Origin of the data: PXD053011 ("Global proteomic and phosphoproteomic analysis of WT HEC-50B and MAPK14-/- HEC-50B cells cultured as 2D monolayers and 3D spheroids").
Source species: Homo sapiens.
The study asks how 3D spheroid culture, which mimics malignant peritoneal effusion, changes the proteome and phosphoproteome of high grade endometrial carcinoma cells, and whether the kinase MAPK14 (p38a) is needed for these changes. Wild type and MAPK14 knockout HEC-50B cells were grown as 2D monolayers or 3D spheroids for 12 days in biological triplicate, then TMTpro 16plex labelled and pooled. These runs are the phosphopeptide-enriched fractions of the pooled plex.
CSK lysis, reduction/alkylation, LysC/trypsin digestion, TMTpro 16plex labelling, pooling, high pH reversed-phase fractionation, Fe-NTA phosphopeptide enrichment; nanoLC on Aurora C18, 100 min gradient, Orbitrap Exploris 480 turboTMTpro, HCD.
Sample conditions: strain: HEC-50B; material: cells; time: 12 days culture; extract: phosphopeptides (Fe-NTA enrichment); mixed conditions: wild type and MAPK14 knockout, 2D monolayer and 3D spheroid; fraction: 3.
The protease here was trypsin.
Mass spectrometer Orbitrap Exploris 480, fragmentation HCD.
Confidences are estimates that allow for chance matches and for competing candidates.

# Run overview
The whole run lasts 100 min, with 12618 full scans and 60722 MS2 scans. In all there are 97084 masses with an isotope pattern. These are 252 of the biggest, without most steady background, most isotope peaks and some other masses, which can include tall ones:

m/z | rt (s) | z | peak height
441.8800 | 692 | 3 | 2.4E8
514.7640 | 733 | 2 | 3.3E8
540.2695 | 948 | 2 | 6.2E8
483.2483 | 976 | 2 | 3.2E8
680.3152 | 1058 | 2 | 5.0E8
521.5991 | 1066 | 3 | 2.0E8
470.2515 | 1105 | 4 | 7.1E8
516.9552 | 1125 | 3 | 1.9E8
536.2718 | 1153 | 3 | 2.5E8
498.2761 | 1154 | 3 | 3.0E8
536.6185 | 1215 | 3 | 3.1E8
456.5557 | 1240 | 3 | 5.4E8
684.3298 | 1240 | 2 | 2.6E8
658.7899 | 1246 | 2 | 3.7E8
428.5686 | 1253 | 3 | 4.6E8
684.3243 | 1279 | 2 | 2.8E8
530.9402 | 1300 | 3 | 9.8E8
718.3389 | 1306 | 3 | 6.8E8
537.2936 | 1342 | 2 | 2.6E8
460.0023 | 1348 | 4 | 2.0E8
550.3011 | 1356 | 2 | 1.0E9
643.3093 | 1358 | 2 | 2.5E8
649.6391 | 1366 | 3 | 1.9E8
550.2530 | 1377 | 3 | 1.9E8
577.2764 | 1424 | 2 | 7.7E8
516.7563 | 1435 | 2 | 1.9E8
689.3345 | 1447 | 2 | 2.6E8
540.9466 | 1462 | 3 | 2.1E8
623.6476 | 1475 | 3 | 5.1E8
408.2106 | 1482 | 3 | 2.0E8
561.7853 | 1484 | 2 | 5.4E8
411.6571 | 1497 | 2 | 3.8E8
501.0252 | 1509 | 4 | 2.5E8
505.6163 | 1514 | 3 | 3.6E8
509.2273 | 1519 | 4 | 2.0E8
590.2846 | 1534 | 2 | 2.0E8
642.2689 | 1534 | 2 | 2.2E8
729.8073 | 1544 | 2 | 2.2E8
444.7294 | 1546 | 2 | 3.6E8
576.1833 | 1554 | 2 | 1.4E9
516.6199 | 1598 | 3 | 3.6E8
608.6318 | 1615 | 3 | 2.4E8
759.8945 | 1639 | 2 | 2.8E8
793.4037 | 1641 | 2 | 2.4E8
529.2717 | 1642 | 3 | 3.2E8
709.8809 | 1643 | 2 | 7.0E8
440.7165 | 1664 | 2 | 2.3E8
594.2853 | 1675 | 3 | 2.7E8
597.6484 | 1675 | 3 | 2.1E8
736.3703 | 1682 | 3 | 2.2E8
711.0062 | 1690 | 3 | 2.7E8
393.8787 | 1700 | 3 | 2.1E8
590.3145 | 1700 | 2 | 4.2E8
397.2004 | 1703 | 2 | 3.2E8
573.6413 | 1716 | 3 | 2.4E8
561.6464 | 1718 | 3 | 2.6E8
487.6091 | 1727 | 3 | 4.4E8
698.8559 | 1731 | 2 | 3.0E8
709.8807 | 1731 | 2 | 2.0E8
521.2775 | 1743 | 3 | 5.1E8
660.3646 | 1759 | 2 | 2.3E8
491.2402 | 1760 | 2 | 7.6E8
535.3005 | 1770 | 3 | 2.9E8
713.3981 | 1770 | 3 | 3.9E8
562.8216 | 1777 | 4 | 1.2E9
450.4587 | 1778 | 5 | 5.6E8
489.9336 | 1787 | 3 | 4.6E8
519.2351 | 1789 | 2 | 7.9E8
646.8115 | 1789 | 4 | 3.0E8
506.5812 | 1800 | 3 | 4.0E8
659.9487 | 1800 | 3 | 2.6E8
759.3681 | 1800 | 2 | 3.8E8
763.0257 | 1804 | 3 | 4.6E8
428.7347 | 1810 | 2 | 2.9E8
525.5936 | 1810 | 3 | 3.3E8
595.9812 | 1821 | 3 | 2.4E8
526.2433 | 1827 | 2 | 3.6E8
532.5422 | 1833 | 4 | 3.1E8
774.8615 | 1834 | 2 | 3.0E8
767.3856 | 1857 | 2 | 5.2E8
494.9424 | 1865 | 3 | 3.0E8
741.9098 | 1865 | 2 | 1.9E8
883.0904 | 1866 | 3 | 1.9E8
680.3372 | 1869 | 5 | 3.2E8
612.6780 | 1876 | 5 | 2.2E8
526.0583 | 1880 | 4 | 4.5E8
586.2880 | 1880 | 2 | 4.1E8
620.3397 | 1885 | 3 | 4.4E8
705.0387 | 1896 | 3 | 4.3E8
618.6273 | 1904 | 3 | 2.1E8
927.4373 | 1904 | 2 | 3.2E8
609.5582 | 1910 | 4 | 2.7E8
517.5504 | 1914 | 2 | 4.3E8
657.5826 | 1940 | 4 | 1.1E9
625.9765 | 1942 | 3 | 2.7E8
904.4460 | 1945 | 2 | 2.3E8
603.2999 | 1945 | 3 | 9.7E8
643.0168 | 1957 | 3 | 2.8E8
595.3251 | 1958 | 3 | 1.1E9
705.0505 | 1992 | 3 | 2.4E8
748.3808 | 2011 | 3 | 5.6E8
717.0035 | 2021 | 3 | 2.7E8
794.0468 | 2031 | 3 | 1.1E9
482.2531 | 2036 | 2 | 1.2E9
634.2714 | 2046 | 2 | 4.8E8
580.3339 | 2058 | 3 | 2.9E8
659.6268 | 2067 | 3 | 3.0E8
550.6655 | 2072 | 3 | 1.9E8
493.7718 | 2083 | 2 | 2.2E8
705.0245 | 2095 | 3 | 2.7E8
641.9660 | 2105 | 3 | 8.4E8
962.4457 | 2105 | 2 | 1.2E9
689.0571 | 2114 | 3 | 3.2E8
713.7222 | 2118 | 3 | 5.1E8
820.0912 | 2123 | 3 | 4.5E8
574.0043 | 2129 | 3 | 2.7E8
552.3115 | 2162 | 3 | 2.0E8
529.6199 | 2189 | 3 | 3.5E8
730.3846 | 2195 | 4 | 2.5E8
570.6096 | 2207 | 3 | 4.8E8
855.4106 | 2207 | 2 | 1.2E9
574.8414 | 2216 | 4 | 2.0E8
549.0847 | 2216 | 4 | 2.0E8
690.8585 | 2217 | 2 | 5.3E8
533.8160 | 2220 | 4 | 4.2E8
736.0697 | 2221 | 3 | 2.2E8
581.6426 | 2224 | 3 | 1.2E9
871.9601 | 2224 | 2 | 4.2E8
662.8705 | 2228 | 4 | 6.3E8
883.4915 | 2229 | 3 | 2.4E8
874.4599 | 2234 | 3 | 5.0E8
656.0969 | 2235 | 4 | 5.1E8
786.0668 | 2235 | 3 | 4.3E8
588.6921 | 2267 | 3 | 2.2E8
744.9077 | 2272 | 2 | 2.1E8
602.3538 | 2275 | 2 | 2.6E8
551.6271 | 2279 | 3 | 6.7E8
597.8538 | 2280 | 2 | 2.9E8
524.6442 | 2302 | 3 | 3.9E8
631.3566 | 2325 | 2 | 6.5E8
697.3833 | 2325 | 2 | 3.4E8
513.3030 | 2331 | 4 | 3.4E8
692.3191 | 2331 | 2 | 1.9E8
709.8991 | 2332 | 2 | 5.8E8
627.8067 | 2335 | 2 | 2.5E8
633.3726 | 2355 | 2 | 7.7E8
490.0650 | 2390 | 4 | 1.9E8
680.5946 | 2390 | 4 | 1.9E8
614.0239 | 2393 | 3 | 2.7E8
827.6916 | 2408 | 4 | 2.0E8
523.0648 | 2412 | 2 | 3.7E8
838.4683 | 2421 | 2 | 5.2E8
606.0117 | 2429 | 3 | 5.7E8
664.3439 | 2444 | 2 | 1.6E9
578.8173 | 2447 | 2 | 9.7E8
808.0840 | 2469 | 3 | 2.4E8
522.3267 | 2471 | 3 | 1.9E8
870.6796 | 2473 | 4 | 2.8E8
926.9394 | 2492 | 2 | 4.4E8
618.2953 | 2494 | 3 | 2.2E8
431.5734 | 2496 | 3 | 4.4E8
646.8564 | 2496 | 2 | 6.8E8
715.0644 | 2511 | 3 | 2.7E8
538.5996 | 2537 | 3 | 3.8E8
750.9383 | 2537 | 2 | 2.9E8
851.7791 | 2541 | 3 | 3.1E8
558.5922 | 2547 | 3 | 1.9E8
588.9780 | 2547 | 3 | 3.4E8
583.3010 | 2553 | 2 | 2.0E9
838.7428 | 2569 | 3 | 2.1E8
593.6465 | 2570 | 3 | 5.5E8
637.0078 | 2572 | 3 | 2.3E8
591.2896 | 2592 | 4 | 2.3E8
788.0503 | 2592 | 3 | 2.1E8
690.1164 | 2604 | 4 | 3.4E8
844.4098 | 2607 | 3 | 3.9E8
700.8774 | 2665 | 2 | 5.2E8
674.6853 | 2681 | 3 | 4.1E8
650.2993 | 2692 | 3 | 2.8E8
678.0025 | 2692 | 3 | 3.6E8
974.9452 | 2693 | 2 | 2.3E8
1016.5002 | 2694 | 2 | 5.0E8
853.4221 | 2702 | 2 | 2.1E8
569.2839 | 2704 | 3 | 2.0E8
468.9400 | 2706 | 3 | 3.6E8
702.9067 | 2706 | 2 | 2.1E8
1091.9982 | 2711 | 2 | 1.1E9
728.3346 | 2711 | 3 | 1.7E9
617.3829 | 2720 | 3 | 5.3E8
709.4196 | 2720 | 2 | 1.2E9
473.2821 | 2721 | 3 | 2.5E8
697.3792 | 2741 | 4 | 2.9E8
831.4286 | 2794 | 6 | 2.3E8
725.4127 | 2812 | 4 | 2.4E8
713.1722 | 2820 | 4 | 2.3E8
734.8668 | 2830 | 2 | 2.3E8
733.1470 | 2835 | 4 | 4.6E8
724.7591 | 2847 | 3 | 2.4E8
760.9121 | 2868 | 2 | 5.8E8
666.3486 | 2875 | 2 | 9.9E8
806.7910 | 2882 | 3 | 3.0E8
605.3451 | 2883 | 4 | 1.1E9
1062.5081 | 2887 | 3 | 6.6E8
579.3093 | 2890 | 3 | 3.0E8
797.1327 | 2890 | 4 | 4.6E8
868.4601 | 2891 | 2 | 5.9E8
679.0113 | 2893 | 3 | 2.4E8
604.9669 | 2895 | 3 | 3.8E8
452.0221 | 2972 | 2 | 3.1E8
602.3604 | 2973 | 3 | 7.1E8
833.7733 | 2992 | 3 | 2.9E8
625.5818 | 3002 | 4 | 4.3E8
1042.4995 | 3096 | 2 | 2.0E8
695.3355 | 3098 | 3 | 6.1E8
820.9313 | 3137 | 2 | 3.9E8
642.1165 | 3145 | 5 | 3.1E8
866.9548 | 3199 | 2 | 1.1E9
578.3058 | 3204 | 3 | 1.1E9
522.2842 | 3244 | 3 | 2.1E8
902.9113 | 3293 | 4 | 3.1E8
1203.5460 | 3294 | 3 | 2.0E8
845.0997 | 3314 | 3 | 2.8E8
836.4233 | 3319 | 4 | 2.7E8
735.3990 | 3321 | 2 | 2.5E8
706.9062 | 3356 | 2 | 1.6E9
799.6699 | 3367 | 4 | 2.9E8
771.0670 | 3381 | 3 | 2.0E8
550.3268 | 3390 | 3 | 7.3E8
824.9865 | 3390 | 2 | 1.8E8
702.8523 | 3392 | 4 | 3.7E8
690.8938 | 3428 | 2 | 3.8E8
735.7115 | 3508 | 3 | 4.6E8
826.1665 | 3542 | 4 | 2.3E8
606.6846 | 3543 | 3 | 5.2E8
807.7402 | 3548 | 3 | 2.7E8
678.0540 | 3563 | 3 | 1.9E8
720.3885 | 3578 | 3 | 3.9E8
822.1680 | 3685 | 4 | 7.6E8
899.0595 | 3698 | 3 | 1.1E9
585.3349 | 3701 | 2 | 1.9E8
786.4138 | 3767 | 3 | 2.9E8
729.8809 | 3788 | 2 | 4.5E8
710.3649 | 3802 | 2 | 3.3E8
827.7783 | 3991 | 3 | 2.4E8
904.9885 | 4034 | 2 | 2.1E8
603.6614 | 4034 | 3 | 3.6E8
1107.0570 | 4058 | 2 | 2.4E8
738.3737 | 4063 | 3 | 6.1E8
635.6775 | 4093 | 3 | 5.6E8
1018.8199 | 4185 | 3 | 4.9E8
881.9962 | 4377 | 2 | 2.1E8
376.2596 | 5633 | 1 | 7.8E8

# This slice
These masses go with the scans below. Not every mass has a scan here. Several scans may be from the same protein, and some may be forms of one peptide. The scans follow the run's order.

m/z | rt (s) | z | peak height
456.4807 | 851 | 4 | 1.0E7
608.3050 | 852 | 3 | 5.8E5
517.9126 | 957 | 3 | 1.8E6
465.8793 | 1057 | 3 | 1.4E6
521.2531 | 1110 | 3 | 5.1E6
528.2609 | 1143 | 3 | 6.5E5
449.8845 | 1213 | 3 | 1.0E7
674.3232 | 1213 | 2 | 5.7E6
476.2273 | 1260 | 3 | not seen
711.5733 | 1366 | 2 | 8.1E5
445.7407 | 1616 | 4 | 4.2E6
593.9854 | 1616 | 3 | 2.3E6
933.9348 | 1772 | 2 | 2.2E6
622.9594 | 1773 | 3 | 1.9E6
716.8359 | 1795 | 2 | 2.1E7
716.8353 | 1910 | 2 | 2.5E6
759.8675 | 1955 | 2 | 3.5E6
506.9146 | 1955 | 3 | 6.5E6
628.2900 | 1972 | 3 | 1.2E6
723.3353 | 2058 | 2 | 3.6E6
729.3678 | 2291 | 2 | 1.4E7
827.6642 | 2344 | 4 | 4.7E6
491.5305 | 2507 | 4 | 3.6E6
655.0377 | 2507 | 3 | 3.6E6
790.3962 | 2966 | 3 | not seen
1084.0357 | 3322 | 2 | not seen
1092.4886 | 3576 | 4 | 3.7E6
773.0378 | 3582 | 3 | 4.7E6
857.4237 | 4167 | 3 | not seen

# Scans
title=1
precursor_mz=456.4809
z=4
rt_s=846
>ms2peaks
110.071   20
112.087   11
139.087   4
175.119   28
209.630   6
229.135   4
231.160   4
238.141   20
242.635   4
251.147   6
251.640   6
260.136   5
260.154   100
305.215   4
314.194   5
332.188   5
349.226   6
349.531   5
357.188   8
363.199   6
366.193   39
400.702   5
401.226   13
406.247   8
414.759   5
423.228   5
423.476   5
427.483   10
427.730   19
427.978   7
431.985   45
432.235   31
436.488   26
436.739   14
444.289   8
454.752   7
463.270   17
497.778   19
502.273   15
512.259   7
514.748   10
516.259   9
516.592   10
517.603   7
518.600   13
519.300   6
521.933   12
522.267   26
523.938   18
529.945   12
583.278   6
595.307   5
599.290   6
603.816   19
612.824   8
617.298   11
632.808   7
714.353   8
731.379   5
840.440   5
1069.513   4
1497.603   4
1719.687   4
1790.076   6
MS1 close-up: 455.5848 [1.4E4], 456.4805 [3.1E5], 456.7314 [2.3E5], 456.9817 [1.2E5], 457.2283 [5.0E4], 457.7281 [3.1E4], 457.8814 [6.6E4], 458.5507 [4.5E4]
Sequences that fit:
1. (tmtpro)-RVHNNS(ph)PDTSRR | 99%
Protein: BUD13 homolog (BUD13, Q9BRD0)
Explained peaks: y1 (175.119); y3^2 (209.630); y4 (519.300); y4^2 (260.154); y6 (731.379); y6^2 (366.193); b1^2 (231.160); b3^2 (349.226); b4^2 (406.247); b5^2 (463.270); y2-NH3 (314.194); y3-NH3 (401.226); y4-NH3 (502.273); y4-H2O^2 (251.147); y4-NH3^2 (251.640); y5-NH3 (617.298); y6-NH3 (714.353); y6-H2O^2 (357.188); y7-H3PO4^2 (400.702); y9-H3PO4^2 (514.748); y10-H3PO4^2 (583.278); y11-H3PO4^2 (632.808); b5-NH3^2 (454.752); b6-H3PO4^2 (497.778); b8-H3PO4^2 (603.816); precursor-H3PO4^4 (431.985); immonium H (110.071); immonium R-NH3 (112.087); whole tag (305.215); precursor-H3PO4^4+i (432.235)

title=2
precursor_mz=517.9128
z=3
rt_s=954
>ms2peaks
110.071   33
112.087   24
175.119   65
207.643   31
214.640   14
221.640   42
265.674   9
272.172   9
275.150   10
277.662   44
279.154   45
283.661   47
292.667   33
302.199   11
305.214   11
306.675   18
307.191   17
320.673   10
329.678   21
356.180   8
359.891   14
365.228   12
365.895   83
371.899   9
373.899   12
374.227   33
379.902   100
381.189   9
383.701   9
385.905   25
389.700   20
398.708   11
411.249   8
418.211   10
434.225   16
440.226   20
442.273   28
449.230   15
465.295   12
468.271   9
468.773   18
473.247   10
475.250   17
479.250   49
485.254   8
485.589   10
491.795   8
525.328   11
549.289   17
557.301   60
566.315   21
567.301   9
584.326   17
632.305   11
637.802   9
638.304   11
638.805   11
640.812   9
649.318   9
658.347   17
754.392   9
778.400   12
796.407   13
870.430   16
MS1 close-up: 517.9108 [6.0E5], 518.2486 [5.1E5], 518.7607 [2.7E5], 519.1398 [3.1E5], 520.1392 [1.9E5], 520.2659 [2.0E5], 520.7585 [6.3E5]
Sequences that fit:
1. (tmtpro)-HDTPDSS(ph)PRR | 85%
2. (tmtpro)-HDTPDS(ph)SPRR | 15%
The fragments leave the site open.
Protein: BUD13 homolog (BUD13, Q9BRD0)
Explained peaks, taking the likeliest candidate: y1 (175.119); y3^2 (214.640); b1 (442.273); b1^2 (221.640); b2 (557.301); b2^2 (279.154); b3 (658.347); b3^2 (329.678); b5 (870.430); y3-NH3 (411.249); y5-H3PO4 (584.326); y5-H3PO4^2 (292.667); y7-H3PO4 (796.407); y7-H3PO4^2 (398.708); y8-H3PO4^2 (449.230); b3-H2O^2 (320.673); precursor-H3PO4^3 (485.254); immonium H (110.071); immonium R-NH3 (112.087); whole tag (305.214); precursor-H3PO4^3+i (485.589)

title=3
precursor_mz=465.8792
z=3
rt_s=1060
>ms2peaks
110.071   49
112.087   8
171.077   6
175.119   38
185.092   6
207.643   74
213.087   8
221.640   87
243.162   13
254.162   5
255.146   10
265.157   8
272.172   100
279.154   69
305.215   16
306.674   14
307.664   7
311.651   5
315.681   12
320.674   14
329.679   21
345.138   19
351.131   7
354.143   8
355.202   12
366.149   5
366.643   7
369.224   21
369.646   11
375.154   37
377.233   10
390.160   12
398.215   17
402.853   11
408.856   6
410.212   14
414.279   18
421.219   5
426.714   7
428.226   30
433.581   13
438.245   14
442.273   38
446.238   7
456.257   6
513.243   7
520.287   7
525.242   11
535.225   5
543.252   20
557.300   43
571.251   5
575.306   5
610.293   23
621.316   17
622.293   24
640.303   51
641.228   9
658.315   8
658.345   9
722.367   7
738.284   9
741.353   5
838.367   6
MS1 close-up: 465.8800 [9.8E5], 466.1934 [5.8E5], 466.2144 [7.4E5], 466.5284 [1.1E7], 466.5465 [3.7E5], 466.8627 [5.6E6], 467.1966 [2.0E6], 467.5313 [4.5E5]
Relative to scan 2, this peptide measures about 156.10 Da lighter. The peaks in common include scan 2's b1, b1^2, b2, b2^2, b3, b3^2 and y1.
Sequences that fit:
1. (tmtpro)-HDTPDSS(ph)PR | 90%
2. (tmtpro)-HDTPDS(ph)SPR | 5%
The fragments leave the site open.
Protein: BUD13 homolog (BUD13, Q9BRD0)
Explained peaks, taking the likeliest candidate: y1 (175.119); y2 (272.172); y5 (641.228); y6 (738.284); y6^2 (369.646); b1 (442.273); b1^2 (221.640); b2 (557.300); b2^2 (279.154); b3 (658.345); b3^2 (329.679); y2-H2O (254.162); y2-NH3 (255.146); y4-H3PO4 (428.226); y5-H3PO4 (543.252); y6-H3PO4 (640.303); y7-H3PO4 (741.353); b3-H2O^2 (320.674); b5-H2O^2 (426.714); a1 (414.279); int PD-CO (185.092); int PD (213.087); immonium H (110.071); immonium R-NH3 (112.087); whole tag (305.215)

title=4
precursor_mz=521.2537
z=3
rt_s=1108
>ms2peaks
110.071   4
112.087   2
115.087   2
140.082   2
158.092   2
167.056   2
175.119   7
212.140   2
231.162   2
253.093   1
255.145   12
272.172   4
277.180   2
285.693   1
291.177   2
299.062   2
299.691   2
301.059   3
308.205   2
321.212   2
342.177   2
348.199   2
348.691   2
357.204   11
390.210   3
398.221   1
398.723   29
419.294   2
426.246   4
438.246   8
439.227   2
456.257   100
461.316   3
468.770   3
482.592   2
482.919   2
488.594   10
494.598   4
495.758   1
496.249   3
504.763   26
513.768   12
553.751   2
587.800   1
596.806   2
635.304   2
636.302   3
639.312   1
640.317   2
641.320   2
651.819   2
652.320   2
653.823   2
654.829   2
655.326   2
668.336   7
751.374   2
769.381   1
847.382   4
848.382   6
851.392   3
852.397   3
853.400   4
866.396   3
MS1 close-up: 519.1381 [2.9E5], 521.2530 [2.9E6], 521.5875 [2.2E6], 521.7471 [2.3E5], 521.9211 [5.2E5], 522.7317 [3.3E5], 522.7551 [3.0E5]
Sequences that fit:
1. (tmtpro)-RHDT(ph)PDPSPR | 99%
Protein: BUD13 homolog (BUD13, Q9BRD0)
Explained peaks: y1 (175.119); y2 (272.172); y4 (456.257); y6 (668.336); b1 (461.316); b1^2 (231.162); b2^2 (299.691); b3^2 (357.204); b6^2 (553.751); y1-NH3 (158.092); y2-NH3 (255.145); y3-NH3 (342.177); y4-H2O (438.246); y4-NH3 (439.227); y7-H3PO4 (751.374); y8-H3PO4 (866.396); b2-NH3^2 (291.177); b3-H2O^2 (348.199); b3-NH3^2 (348.691); b4-H3PO4^2 (398.723); b6-H3PO4^2 (504.763); b8-H3PO4^2 (596.806); precursor-H3PO4^3 (488.594); int HD (253.093); immonium H (110.071); immonium R-NH3 (112.087)

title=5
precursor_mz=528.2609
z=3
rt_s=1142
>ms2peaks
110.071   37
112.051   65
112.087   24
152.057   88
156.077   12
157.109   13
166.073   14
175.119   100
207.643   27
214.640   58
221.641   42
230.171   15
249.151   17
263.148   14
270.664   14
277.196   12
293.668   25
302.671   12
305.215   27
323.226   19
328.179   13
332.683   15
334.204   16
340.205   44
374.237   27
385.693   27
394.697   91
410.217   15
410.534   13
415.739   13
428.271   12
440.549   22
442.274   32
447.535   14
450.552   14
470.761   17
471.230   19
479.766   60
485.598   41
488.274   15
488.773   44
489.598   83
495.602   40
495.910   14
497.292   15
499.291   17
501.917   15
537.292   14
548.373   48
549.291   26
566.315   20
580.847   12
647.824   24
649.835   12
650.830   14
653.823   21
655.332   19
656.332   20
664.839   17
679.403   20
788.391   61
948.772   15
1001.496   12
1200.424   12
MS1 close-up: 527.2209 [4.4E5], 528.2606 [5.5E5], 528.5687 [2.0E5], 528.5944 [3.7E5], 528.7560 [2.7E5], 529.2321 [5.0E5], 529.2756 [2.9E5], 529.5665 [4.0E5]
Sequences that fit:
1. (tmtpro)-HGSSDISS(ph)PRR | 95%
Protein: BUD13 homolog (BUD13, Q9BRD0)
Explained peaks: y1 (175.119); y3 (428.271); y3^2 (214.640); b1 (442.274); b1^2 (221.641); b2 (499.291); b3^2 (293.668); b5 (788.391); b5^2 (394.697); y1-H2O (157.109); y4-H3PO4 (497.292); y4-H3PO4^2 (249.151); b4-H2O^2 (328.179); b5-H2O^2 (385.693); precursor-H3PO4^3 (495.602); immonium H (110.071); immonium R-NH3 (112.087); whole tag (305.215)

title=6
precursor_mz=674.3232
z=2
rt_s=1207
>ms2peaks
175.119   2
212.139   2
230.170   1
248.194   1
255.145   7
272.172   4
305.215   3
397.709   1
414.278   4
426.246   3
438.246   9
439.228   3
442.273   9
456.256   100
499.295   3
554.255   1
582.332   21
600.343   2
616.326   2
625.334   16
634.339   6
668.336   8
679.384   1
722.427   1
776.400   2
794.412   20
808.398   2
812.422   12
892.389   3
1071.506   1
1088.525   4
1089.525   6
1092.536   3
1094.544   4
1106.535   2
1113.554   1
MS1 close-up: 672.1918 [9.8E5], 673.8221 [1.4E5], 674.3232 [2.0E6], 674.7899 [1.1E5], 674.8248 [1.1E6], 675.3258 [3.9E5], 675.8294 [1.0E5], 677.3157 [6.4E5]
Sequences that fit:
1. (tmtpro)-HGT(ph)PDPSPR | 99%
Protein: BUD13 homolog (BUD13, Q9BRD0)
Explained peaks: y1 (175.119); y2 (272.172); y4 (456.256); y6 (668.336); b1 (442.273); b2 (499.295); b5 (892.389); y2-NH3 (255.145); y4-H2O (438.246); y4-NH3 (439.228); y5-NH3 (554.255); y8-H3PO4 (808.398); b3-H3PO4 (582.332); b4-H3PO4 (679.384); b5-H3PO4 (794.412); b5-H3PO4^2 (397.709); a1 (414.278); precursor-H3PO4^2 (625.334); whole tag (305.215)

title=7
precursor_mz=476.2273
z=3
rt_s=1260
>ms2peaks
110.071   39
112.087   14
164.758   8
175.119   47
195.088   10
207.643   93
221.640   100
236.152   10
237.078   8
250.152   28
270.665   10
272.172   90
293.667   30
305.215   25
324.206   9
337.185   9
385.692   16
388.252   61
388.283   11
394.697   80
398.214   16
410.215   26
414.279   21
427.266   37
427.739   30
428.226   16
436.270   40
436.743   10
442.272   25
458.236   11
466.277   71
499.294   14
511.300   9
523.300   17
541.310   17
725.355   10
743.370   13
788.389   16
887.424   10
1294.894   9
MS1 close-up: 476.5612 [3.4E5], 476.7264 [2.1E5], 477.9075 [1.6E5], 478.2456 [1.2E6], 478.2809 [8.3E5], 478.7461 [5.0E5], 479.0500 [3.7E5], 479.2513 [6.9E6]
Compared with scan 5, this peptide measures about 156.10 Da lighter. Shared peaks include scan 5's b1, b1^2, b2, b3^2, b5, b5^2 and y1. Shifted by that mass: scan 5's y3 to 272.172 (y2 here).
Sequences that fit:
1. (tmtpro)-HGSSDISS(ph)PR | 85%
2. (tmtpro)-HGSSDIS(ph)SPR | 15%
The fragments leave the site open.
Protein: BUD13 homolog (BUD13, Q9BRD0)
Explained peaks, taking the likeliest candidate: y1 (175.119); y2 (272.172); b1 (442.272); b1^2 (221.640); b2 (499.294); b2^2 (250.152); b3^2 (293.667); b4^2 (337.185); b5 (788.389); b5^2 (394.697); y4-H3PO4 (428.226); y5-H3PO4 (541.310); y7-H3PO4 (743.370); y9-H3PO4 (887.424); b5-H2O^2 (385.692); a1 (414.279); immonium H (110.071); immonium R-NH3 (112.087); whole tag (305.215)

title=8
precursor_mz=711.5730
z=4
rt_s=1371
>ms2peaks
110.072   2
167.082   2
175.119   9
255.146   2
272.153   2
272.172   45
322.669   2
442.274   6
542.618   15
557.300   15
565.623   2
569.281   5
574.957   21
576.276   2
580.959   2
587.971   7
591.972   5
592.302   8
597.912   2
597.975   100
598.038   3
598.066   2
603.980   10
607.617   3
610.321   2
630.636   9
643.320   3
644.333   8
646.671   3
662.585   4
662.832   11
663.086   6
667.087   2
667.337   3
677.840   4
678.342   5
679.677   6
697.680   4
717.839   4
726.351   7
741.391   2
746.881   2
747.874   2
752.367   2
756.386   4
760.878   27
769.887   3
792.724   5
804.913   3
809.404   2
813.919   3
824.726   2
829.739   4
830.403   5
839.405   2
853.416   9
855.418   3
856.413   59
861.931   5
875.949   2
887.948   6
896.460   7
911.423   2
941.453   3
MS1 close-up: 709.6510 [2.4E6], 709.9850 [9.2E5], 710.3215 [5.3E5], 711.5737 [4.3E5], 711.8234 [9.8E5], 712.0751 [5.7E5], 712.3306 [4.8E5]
Sequences that fit:
1. (tmtpro)-HDSPDPS(ph)PPRRPQHNSSGAS(ph)PR | 45%
2. (tmtpro)-HDSPDPSPPRRPQHNS(ph)SGAS(ph)PR | 20%
3. (tmtpro)-HDSPDPSPPRRPQHNSS(ph)GAS(ph)PR | 15%
4. something unlisted | 20%
The fragments leave the site open.
Protein: BUD13 homolog (BUD13, Q9BRD0), if the peptide is right
Explained peaks, taking the likeliest candidate: y1 (175.119); y2 (272.172); b1 (442.274); b2 (557.300); b3 (644.333); b3^2 (322.669); b4 (741.391); b5 (856.413); y2-NH3 (255.146); y7-H3PO4 (643.320); b12-H2O^2 (853.416); immonium H (110.072)

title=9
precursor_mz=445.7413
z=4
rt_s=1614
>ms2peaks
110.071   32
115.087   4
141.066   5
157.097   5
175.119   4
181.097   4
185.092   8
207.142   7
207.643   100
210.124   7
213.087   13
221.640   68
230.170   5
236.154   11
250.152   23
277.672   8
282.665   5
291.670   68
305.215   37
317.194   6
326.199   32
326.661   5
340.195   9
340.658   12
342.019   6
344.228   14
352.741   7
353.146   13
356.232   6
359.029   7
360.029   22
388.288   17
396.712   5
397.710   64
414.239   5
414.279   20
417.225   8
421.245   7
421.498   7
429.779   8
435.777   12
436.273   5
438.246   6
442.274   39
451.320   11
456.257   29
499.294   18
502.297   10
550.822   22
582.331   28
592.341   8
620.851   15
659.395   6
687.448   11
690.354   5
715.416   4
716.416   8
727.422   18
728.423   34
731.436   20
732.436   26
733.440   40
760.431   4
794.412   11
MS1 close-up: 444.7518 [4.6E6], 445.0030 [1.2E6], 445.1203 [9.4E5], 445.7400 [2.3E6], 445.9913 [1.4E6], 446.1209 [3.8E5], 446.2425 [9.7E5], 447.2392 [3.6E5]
Sequences that fit:
1. (tmtpro)-HGT(ph)PDPSPRK(tmtpro) | 99%
Protein: BUD13 homolog (BUD13, Q9BRD0)
Explained peaks: y1 (451.320); y3^2 (352.741); y6^2 (502.297); y7^2 (550.822); b1 (442.274); b1^2 (221.640); b2 (499.294); b2^2 (250.152); b3^2 (340.658); y3-NH3 (687.448); y3-NH3^2 (344.228); y5-H2O^2 (435.777); y5-NH3^2 (436.273); y8-H3PO4^2 (592.341); y9-H3PO4^2 (620.851); b3-H3PO4 (582.331); b3-H3PO4^2 (291.670); b4-H3PO4^2 (340.195); b5-H3PO4 (794.412); b5-H3PO4^2 (397.710); a1 (414.279); precursor-H3PO4^4 (421.245); int PS-CO (157.097); int PS (185.092); int PD (213.087); int PSPR (438.246); immonium H (110.071); whole tag (305.215); precursor-H3PO4^4+i (421.498)

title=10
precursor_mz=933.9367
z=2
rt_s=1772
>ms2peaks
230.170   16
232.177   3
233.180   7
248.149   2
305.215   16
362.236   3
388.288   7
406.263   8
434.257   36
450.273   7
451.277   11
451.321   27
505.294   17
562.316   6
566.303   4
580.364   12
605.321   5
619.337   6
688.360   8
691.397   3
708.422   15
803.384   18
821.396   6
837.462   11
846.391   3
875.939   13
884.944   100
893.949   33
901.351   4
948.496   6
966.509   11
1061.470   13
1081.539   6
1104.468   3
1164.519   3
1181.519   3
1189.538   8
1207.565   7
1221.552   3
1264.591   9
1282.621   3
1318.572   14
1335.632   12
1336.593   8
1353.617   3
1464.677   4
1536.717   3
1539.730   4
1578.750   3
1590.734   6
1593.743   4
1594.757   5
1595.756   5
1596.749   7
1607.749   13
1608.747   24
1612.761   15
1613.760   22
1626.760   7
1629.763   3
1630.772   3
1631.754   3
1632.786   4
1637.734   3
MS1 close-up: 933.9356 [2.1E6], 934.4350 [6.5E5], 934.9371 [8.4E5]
Sequences that fit:
1. (tmtpro)-EAGGS(ph)DEEQEK(tmtpro) | 99%
Protein: RNA polymerase II-associated factor 1 homolog (PAF1, Q8N7H5)
Explained peaks: y1 (451.321); y2 (580.364); y3 (708.422); y4 (837.462); y5 (966.509); y6 (1081.539); b1 (434.257); b2 (505.294); b3 (562.316); b4 (619.337); y3-NH3 (691.397); y5-H2O (948.496); y9-H3PO4 (1264.591); y10-H3PO4 (1335.632); b5-H3PO4 (688.360); b6-H3PO4 (803.384); b8-H3PO4 (1061.470); b9-H3PO4 (1189.538); b10-H3PO4 (1318.572); a1 (406.263); precursor-H3PO4^2 (884.944); whole tag (305.215)

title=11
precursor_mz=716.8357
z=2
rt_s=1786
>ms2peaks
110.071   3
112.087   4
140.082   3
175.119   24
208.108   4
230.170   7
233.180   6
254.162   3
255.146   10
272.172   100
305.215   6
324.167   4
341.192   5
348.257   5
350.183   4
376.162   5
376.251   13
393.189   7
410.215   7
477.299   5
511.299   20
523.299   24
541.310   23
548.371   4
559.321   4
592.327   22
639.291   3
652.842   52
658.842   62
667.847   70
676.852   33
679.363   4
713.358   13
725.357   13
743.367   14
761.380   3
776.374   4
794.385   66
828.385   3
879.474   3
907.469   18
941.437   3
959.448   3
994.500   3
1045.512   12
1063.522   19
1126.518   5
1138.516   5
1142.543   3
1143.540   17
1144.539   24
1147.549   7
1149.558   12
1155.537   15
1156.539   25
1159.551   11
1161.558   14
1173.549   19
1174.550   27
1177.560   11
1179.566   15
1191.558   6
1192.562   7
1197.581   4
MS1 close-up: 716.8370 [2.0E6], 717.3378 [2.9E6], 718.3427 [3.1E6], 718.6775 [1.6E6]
Sequences that fit:
1. (tmtpro)-ATDSDLSS(ph)PR | 99%
Protein: BUD13 homolog (BUD13, Q9BRD0)
Explained peaks: y1 (175.119); y2 (272.172); y5 (639.291); b1 (376.251); b2 (477.299); b3 (592.327); b4 (679.363); b5 (794.385); b6 (907.469); b7 (994.500); y2-H2O (254.162); y2-NH3 (255.146); y3-H3PO4 (341.192); y5-H3PO4 (541.310); y7-H3PO4 (743.367); y9-H3PO4 (959.448); b5-H2O (776.374); b8-H3PO4 (1063.522); a1 (348.257); a6 (879.474); precursor-H3PO4^2 (667.847); immonium R-NH3 (112.087); whole tag (305.215)

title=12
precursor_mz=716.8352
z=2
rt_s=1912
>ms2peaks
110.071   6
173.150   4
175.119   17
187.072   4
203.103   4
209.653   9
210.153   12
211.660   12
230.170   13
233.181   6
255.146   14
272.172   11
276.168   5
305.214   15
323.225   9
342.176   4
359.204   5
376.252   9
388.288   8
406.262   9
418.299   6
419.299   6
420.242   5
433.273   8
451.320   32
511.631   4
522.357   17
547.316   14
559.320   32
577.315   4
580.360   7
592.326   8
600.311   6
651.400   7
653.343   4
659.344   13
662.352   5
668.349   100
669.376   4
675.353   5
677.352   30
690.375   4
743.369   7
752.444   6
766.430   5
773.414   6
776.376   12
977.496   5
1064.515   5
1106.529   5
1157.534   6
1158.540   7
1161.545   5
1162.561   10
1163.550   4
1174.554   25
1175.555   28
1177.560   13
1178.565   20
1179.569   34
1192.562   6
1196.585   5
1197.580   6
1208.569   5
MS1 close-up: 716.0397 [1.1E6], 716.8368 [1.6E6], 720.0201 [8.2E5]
Same precursor as scan 11, but 2 min later. A modification may sit on another residue here, which would move the fragments between the two sites. Recurring here: scan 11's b1, b3, y1 and y2.
Sequences that fit:
1. (tmtpro)-ATDS(ph)DLSSPR | 98%
Protein: BUD13 homolog (BUD13, Q9BRD0)
Explained peaks: y1 (175.119); y2 (272.172); y3 (359.204); y5 (559.320); b1 (376.252); b3 (592.326); y2-NH3 (255.146); y3-NH3 (342.176); y7-H3PO4 (743.369); b5-H3PO4 (776.376); whole tag (305.214)

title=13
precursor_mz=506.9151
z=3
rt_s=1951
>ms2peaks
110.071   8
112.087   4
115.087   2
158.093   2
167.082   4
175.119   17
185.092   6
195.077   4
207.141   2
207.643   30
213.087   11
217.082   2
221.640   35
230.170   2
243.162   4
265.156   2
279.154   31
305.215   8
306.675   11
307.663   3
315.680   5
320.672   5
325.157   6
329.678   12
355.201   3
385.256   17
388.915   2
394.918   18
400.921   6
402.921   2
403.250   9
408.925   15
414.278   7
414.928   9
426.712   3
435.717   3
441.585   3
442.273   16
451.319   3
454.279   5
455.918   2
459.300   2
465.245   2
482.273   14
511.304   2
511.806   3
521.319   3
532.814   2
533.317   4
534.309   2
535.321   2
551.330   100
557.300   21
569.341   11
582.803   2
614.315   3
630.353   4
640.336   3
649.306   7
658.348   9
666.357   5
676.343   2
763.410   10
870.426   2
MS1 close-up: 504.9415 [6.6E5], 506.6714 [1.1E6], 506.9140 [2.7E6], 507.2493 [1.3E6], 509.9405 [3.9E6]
Sequences that fit:
1. (tmtpro)-HDTPDPS(ph)PLR | 99%
Protein: BUD13 homolog (BUD13, Q9BRD0)
Explained peaks: y1 (175.119); y3 (385.256); y5 (649.306); y5^2 (325.157); b1 (442.273); b1^2 (221.640); b2 (557.300); b2^2 (279.154); b3 (658.348); b3^2 (329.678); b5 (870.426); b5^2 (435.717); y1-NH3 (158.093); y4-H3PO4 (454.279); y5-H3PO4 (551.330); y6-H3PO4 (666.357); y7-H3PO4 (763.410); b3-H2O (640.336); b3-H2O^2 (320.672); b5-H2O^2 (426.712); a1 (414.278); a3 (630.353); int PD-CO (185.092); int PD (213.087); int DT (217.082); immonium H (110.071); immonium R-NH3 (112.087); whole tag (305.215)

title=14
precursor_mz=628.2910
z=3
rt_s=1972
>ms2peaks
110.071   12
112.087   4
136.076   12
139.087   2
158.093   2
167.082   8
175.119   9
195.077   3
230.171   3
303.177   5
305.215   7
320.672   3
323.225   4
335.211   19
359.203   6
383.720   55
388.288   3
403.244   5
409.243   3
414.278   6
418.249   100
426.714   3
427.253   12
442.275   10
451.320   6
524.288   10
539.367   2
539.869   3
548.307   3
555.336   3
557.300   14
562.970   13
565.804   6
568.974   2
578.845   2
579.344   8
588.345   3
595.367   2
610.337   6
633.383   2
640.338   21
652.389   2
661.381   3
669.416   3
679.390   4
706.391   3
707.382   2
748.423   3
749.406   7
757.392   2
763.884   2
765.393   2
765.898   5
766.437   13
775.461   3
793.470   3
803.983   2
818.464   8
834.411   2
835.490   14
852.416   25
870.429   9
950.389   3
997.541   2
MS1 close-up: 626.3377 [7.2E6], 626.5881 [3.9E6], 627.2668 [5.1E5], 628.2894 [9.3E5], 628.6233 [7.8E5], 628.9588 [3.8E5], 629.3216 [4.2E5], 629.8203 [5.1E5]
Against scan 13, the neutral mass is about 364.13 Da heavier. The peaks in common include that scan's b1, b2 and y1.
Sequences that fit:
1. (tmtpro)-HDT(ph)PDPS(ph)PLRGAR | 99%
Protein: BUD13 homolog (BUD13, Q9BRD0)
Explained peaks: y1 (175.119); y3 (303.177); y6 (669.416); y6^2 (335.211); b1 (442.275); b2 (557.300); b5 (950.389); y1-NH3 (158.093); y5-NH3 (555.336); y6-NH3 (652.389); y8-H3PO4 (835.490); y8-H3PO4^2 (418.249); y10-H3PO4^2 (524.288); b3-H3PO4 (640.338); b3-H3PO4^2 (320.672); b5-H3PO4 (852.416); b5-H3PO4^2 (426.714); a1 (414.278); immonium H (110.071); immonium R-NH3 (112.087); whole tag (305.215)

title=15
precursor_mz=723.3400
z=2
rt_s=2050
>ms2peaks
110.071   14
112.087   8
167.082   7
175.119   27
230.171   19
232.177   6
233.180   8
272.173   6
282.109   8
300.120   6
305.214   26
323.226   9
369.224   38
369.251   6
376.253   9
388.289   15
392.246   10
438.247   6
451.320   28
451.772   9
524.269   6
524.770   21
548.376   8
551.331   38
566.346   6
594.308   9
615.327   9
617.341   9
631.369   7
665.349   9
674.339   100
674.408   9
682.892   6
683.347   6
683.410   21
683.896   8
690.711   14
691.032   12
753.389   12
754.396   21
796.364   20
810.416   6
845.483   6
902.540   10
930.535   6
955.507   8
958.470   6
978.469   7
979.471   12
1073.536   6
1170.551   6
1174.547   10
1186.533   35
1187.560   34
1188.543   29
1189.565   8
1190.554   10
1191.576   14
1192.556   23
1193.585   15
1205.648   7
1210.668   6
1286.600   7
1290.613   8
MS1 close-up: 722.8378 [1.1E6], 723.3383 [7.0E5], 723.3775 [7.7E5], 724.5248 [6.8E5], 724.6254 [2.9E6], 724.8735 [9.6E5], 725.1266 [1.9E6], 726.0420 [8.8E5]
Sequences that fit:
1. (tmtpro)-SSDSDLS(ph)PPR with an M+1 precursor | 99%
Protein: BUD13 homolog (BUD13, Q9BRD0)
Explained peaks: y1 (175.119); y2 (272.173); y3 (369.224); b1 (392.246); b3 (594.308); b5 (796.364); y4-H3PO4 (438.247); y5-H3PO4 (551.331); y7-H3PO4 (753.389); b7-H3PO4 (978.469); immonium R-NH3 (112.087); whole tag (305.214); y7-H3PO4+i (754.396); b7-H3PO4+i (979.471)

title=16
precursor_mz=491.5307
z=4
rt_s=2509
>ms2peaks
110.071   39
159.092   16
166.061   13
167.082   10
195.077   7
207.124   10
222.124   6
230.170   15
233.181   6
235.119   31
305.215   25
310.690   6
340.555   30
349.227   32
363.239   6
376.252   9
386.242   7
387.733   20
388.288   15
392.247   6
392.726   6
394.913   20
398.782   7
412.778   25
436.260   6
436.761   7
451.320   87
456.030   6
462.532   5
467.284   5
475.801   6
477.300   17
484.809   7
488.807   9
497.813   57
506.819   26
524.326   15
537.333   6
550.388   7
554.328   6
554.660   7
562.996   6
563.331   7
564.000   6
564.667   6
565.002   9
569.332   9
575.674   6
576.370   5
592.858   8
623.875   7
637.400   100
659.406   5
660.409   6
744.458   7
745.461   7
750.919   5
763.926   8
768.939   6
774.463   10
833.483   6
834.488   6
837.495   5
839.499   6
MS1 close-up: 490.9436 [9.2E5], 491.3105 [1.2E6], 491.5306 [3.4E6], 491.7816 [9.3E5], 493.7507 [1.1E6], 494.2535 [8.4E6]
Sequences that fit:
1. (tmtpro)-SK(tmtpro)TS(ph)PHWK(tmtpro) | 85%
2. (tmtpro)-SK(tmtpro)T(ph)SPHWK(tmtpro) | 15%
The fragments leave the site open.
Protein: BUD13 homolog (BUD13, Q9BRD0)
Explained peaks, taking the likeliest candidate: y1 (451.320); y2 (637.400); y3 (774.463); y3^2 (387.733); y4^2 (436.260); b1 (392.247); b2^2 (412.778); y2-NH3^2 (310.690); b4-H3PO4^2 (497.813); int PH-CO (207.124); int PH (235.119); immonium H (110.071); immonium W (159.092); whole tag (305.215); y4^2+i (436.761)

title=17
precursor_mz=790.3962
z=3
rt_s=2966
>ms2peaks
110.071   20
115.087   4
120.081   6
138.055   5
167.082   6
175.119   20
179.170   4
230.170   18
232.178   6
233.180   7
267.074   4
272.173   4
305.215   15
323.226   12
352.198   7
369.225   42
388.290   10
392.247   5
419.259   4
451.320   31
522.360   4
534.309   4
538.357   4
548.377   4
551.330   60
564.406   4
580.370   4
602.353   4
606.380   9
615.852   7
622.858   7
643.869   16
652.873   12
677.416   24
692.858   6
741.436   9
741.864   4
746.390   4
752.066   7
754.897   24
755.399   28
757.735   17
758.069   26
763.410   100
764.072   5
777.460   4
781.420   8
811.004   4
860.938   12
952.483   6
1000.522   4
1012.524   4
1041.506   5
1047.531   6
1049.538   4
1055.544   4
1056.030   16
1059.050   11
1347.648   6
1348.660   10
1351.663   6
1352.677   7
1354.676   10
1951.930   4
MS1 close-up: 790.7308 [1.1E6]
Sequences that fit:
1. (tmtpro)-NSK(tmtpro)YEYDPDIS(ph)PPR | 99%
Protein: BUD13 homolog (BUD13, Q9BRD0)
Explained peaks: y1 (175.119); y2 (272.173); y3 (369.225); b1 (419.259); b4^2 (551.330); b5^2 (615.852); b7^2 (754.897); b9^2 (860.938); y3-NH3 (352.198); y7-H3PO4 (763.410); y9-H3PO4 (1041.506); b7-NH3^2 (746.390); b12-H3PO4^2 (1000.522); precursor-H3PO4^3 (757.735); whole tag (305.215); b7^2+i (755.399); precursor-H3PO4^3+i (758.069)

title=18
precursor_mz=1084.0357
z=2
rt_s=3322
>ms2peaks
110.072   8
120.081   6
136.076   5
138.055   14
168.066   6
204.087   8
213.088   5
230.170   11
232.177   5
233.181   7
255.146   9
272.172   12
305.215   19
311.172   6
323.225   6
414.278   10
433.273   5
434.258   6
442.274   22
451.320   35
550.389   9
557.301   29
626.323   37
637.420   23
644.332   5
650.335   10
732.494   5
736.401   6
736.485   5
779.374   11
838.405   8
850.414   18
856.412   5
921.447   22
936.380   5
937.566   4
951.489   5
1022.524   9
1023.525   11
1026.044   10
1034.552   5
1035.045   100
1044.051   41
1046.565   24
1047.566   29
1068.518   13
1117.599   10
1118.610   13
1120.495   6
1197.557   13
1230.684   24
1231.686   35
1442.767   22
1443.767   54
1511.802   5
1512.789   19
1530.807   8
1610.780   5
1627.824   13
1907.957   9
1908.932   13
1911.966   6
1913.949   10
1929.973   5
Sequences that fit:
1. (tmtpro)-HDS(ph)PDLAPNVTYSLPR with an M+1 precursor | 99%
Protein: BUD13 homolog (BUD13, Q9BRD0)
Explained peaks: y2 (272.172); y6 (736.401); y9 (1046.565); y10 (1117.599); y11 (1230.684); y13 (1442.767); b1 (442.274); b2 (557.301); b5 (936.380); b7 (1120.495); y2-NH3 (255.146); b3-H3PO4 (626.323); b5-H3PO4 (838.405); b6-H3PO4 (951.489); b7-H3PO4 (1022.524); a1 (414.278); precursor-H3PO4^2 (1034.552); int PNV (311.172); immonium H (110.072); immonium Y (136.076); whole tag (305.215); b7-H3PO4+i (1023.525); precursor-H3PO4^2+i (1035.045); y9+i (1047.566); y10+i (1118.610); y11+i (1231.686); y13+i (1443.767)

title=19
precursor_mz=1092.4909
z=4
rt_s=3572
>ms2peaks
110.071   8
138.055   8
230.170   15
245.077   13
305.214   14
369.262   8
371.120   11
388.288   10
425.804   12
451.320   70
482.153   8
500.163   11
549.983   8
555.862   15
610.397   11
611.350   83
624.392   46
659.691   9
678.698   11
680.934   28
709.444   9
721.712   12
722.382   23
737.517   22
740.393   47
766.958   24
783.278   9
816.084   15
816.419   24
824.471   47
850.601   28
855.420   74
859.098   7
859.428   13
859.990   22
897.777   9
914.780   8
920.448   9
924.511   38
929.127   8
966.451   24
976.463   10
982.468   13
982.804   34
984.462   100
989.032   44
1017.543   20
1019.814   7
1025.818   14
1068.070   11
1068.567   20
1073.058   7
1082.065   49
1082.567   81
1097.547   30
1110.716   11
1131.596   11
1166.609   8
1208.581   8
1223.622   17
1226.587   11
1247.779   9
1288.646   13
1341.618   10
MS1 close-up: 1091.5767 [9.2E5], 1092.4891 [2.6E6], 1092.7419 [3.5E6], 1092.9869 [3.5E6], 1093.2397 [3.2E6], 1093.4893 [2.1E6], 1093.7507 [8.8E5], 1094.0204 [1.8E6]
Sequences that fit:
1. (tmtpro)-K(tmtpro)LPYHLGDDAEEGEVS(ph)DEDS(ph)ADEIEDEC(cam)K(tmtpro) | 99%
Protein: 1-phosphatidylinositol 4,5-bisphosphate phosphodiesterase eta-1 (PLCH1, Q4KWH8)
Explained peaks: y1 (451.320); y2 (611.350); y3 (740.393); y4 (855.420); y5 (984.462); y6 (1097.547); y7 (1226.587); y8 (1341.618); b1 (737.517); b1^2 (369.262); b2 (850.601); b2^2 (425.804); b4 (1110.716); b4^2 (555.862); b5 (1247.779); b5^2 (624.392); b6^2 (680.934); b7^2 (709.444); b8^2 (766.958); b9^2 (824.471); b9^3 (549.983); b10^2 (859.990); b11^2 (924.511); b12^2 (989.032); b12^3 (659.691); b13^2 (1017.543); b13^3 (678.698); b14^2 (1082.065); b14^3 (721.712); b15^2 (1131.596); y3-H2O (722.382); y5-H2O (966.451); y7-H2O (1208.581); b14-H2O^2 (1073.058); b17-H3PO4^2 (1223.622); int DE (245.077); immonium H (110.071); whole tag (305.214); b14^2+i (1082.567)

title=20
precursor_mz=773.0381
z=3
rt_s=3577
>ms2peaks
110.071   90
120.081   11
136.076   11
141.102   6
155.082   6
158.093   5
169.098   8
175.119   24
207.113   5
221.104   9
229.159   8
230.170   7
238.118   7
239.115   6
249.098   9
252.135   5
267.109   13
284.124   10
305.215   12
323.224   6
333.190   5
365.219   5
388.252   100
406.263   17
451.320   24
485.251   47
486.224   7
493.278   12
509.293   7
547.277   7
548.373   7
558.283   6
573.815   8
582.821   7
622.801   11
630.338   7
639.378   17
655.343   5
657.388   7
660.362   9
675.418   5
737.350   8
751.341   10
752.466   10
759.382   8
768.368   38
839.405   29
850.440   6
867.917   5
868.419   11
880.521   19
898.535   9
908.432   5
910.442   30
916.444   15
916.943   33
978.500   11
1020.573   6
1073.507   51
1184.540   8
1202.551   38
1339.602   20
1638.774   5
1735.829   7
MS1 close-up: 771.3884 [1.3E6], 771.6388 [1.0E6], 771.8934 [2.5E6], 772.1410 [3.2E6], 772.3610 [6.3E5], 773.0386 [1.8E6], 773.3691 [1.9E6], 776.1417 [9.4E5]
Sequences that fit:
1. (tmtpro)-T(ph)PPGLQHEYAAPADYFR | 99%
Protein: Nucleoporin p58/p45 (NUP58, Q9BVL2)
Explained peaks: y1 (175.119); y3 (485.251); y6 (768.368); y7 (839.405); y8 (910.442); y9 (1073.507); y10 (1202.551); y11 (1339.602); y15^2 (867.917); y16^2 (916.444); b1 (486.224); b4 (737.350); b5 (850.440); b6 (978.500); b7^2 (558.283); b8^2 (622.801); y1-NH3 (158.093); y6-NH3 (751.341); y10-H2O (1184.540); b4-H3PO4 (639.378); b5-H3PO4 (752.466); b6-H3PO4 (880.521); b7-H3PO4^2 (509.293); b8-H3PO4^2 (573.815); b9-H3PO4^2 (655.343); int AP-CO (141.102); int PG (155.082); int AP (169.098); int HE-CO (239.115); int HE-H2O (249.098); int PPG (252.135); int HE (267.109); int PAD (284.124); int PPGL (365.219); int PPGLQ (493.278); int PPGLQH (630.338); immonium H (110.071); immonium F (120.081); immonium Y (136.076); whole tag (305.215)

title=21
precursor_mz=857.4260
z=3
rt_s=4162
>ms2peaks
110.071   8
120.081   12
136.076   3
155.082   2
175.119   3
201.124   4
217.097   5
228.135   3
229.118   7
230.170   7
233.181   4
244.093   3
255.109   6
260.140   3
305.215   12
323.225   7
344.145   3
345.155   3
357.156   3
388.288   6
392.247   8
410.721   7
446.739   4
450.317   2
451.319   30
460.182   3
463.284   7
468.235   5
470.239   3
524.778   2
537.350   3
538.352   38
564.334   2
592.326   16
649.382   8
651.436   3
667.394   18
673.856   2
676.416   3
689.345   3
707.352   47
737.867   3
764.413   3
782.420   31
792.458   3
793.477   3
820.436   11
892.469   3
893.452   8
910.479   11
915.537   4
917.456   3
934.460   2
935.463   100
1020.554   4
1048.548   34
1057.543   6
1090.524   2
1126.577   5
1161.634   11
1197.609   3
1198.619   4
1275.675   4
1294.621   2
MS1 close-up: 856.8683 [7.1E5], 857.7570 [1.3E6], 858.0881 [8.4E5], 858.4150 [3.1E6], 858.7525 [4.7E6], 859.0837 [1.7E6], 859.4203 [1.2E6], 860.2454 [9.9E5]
Sequences that fit:
1. (tmtpro)-SAEDLDLLNAS(ph)FQDESK(tmtpro) | 99%
Protein: Synaptojanin-1 (SYNJ1, O43426)
Explained peaks: y1 (451.319); y2 (538.352); y3 (667.394); y4 (782.420); y5 (910.479); y6 (1057.543); b1 (392.247); b2 (463.284); b3 (592.326); b4 (707.352); b5 (820.436); b6 (935.463); b7 (1048.548); b8 (1161.634); b9 (1275.675); y3-H2O (649.382); y4-H2O (764.413); y5-H2O (892.469); y5-NH3 (893.452); y5-H2O^2 (446.739); y7-H3PO4 (1126.577); y8-H3PO4 (1197.609); b4-H2O (689.345); b6-H2O (917.456); a3 (564.334); a7 (1020.554); int DL-CO (201.124); int LN (228.135); int DL (229.118); int QD (244.093); int DLD (344.145); immonium F (120.081); whole tag (305.215); y8-H3PO4+i (1198.619)

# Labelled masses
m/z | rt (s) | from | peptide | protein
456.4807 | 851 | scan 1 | (tmtpro)-RVHNNS(ph)PDTSRR | BUD13
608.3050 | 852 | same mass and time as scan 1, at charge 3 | (tmtpro)-RVHNNS(ph)PDTSRR | BUD13
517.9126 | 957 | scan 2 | (tmtpro)-HDTPDSS(ph)PRR (site uncertain) | BUD13
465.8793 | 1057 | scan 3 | (tmtpro)-HDTPDSS(ph)PR (site uncertain) | BUD13
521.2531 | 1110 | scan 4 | (tmtpro)-RHDT(ph)PDPSPR | BUD13
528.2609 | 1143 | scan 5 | (tmtpro)-HGSSDISS(ph)PRR | BUD13
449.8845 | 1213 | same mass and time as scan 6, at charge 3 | (tmtpro)-HGT(ph)PDPSPR | BUD13
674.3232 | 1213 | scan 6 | (tmtpro)-HGT(ph)PDPSPR | BUD13
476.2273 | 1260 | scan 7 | (tmtpro)-HGSSDISS(ph)PR (site uncertain) | BUD13
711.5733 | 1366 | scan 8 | (tmtpro)-HDSPDPS(ph)PPRRPQHNSSGAS(ph)PR (only a guess) | BUD13, if the peptide is right
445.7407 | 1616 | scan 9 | (tmtpro)-HGT(ph)PDPSPRK(tmtpro) | BUD13
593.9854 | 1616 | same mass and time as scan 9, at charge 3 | (tmtpro)-HGT(ph)PDPSPRK(tmtpro) | BUD13
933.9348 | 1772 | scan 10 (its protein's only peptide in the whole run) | (tmtpro)-EAGGS(ph)DEEQEK(tmtpro) | PAF1 (rests on one peptide)
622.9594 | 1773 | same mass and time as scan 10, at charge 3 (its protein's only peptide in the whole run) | (tmtpro)-EAGGS(ph)DEEQEK(tmtpro) | PAF1 (rests on one peptide)
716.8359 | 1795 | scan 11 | (tmtpro)-ATDSDLSS(ph)PR | BUD13
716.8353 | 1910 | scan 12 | (tmtpro)-ATDS(ph)DLSSPR | BUD13
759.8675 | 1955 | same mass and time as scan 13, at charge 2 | (tmtpro)-HDTPDPS(ph)PLR | BUD13
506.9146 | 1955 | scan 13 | (tmtpro)-HDTPDPS(ph)PLR | BUD13
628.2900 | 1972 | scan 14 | (tmtpro)-HDT(ph)PDPS(ph)PLRGAR | BUD13
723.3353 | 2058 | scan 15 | (tmtpro)-SSDSDLS(ph)PPR with an M+1 precursor | BUD13
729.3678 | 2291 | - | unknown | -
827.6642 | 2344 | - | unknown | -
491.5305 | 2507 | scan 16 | (tmtpro)-SK(tmtpro)TS(ph)PHWK(tmtpro) (site uncertain) | BUD13
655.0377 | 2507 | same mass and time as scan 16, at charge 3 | (tmtpro)-SK(tmtpro)TS(ph)PHWK(tmtpro) (site uncertain) | BUD13
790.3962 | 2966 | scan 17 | (tmtpro)-NSK(tmtpro)YEYDPDIS(ph)PPR | BUD13
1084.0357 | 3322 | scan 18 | (tmtpro)-HDS(ph)PDLAPNVTYSLPR with an M+1 precursor | BUD13
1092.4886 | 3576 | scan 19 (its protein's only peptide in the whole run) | (tmtpro)-K(tmtpro)LPYHLGDDAEEGEVS(ph)DEDS(ph)ADEIEDEC(cam)K(tmtpro) | PLCH1 (rests on one peptide)
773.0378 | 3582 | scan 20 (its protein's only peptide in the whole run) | (tmtpro)-T(ph)PPGLQHEYAAPADYFR | NUP58 (rests on one peptide)
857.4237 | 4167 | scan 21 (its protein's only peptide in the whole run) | (tmtpro)-SAEDLDLLNAS(ph)FQDESK(tmtpro) | SYNJ1 (rests on one peptide)

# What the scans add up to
- Scans 1, 2, 3, 4, 5, 6, 7, 9, 11, 12, 13, 14, 15, 16, 17 and 18: 15 peptides of BUD13 homolog (BUD13, Q9BRD0). These scans cover residues 121-130, 133-142, 144-153, 157-169, 233-254, 269-284, 296-303, 315-328, 351-360 and 385-394 of its 619 residues. Scan 8 may belong here too.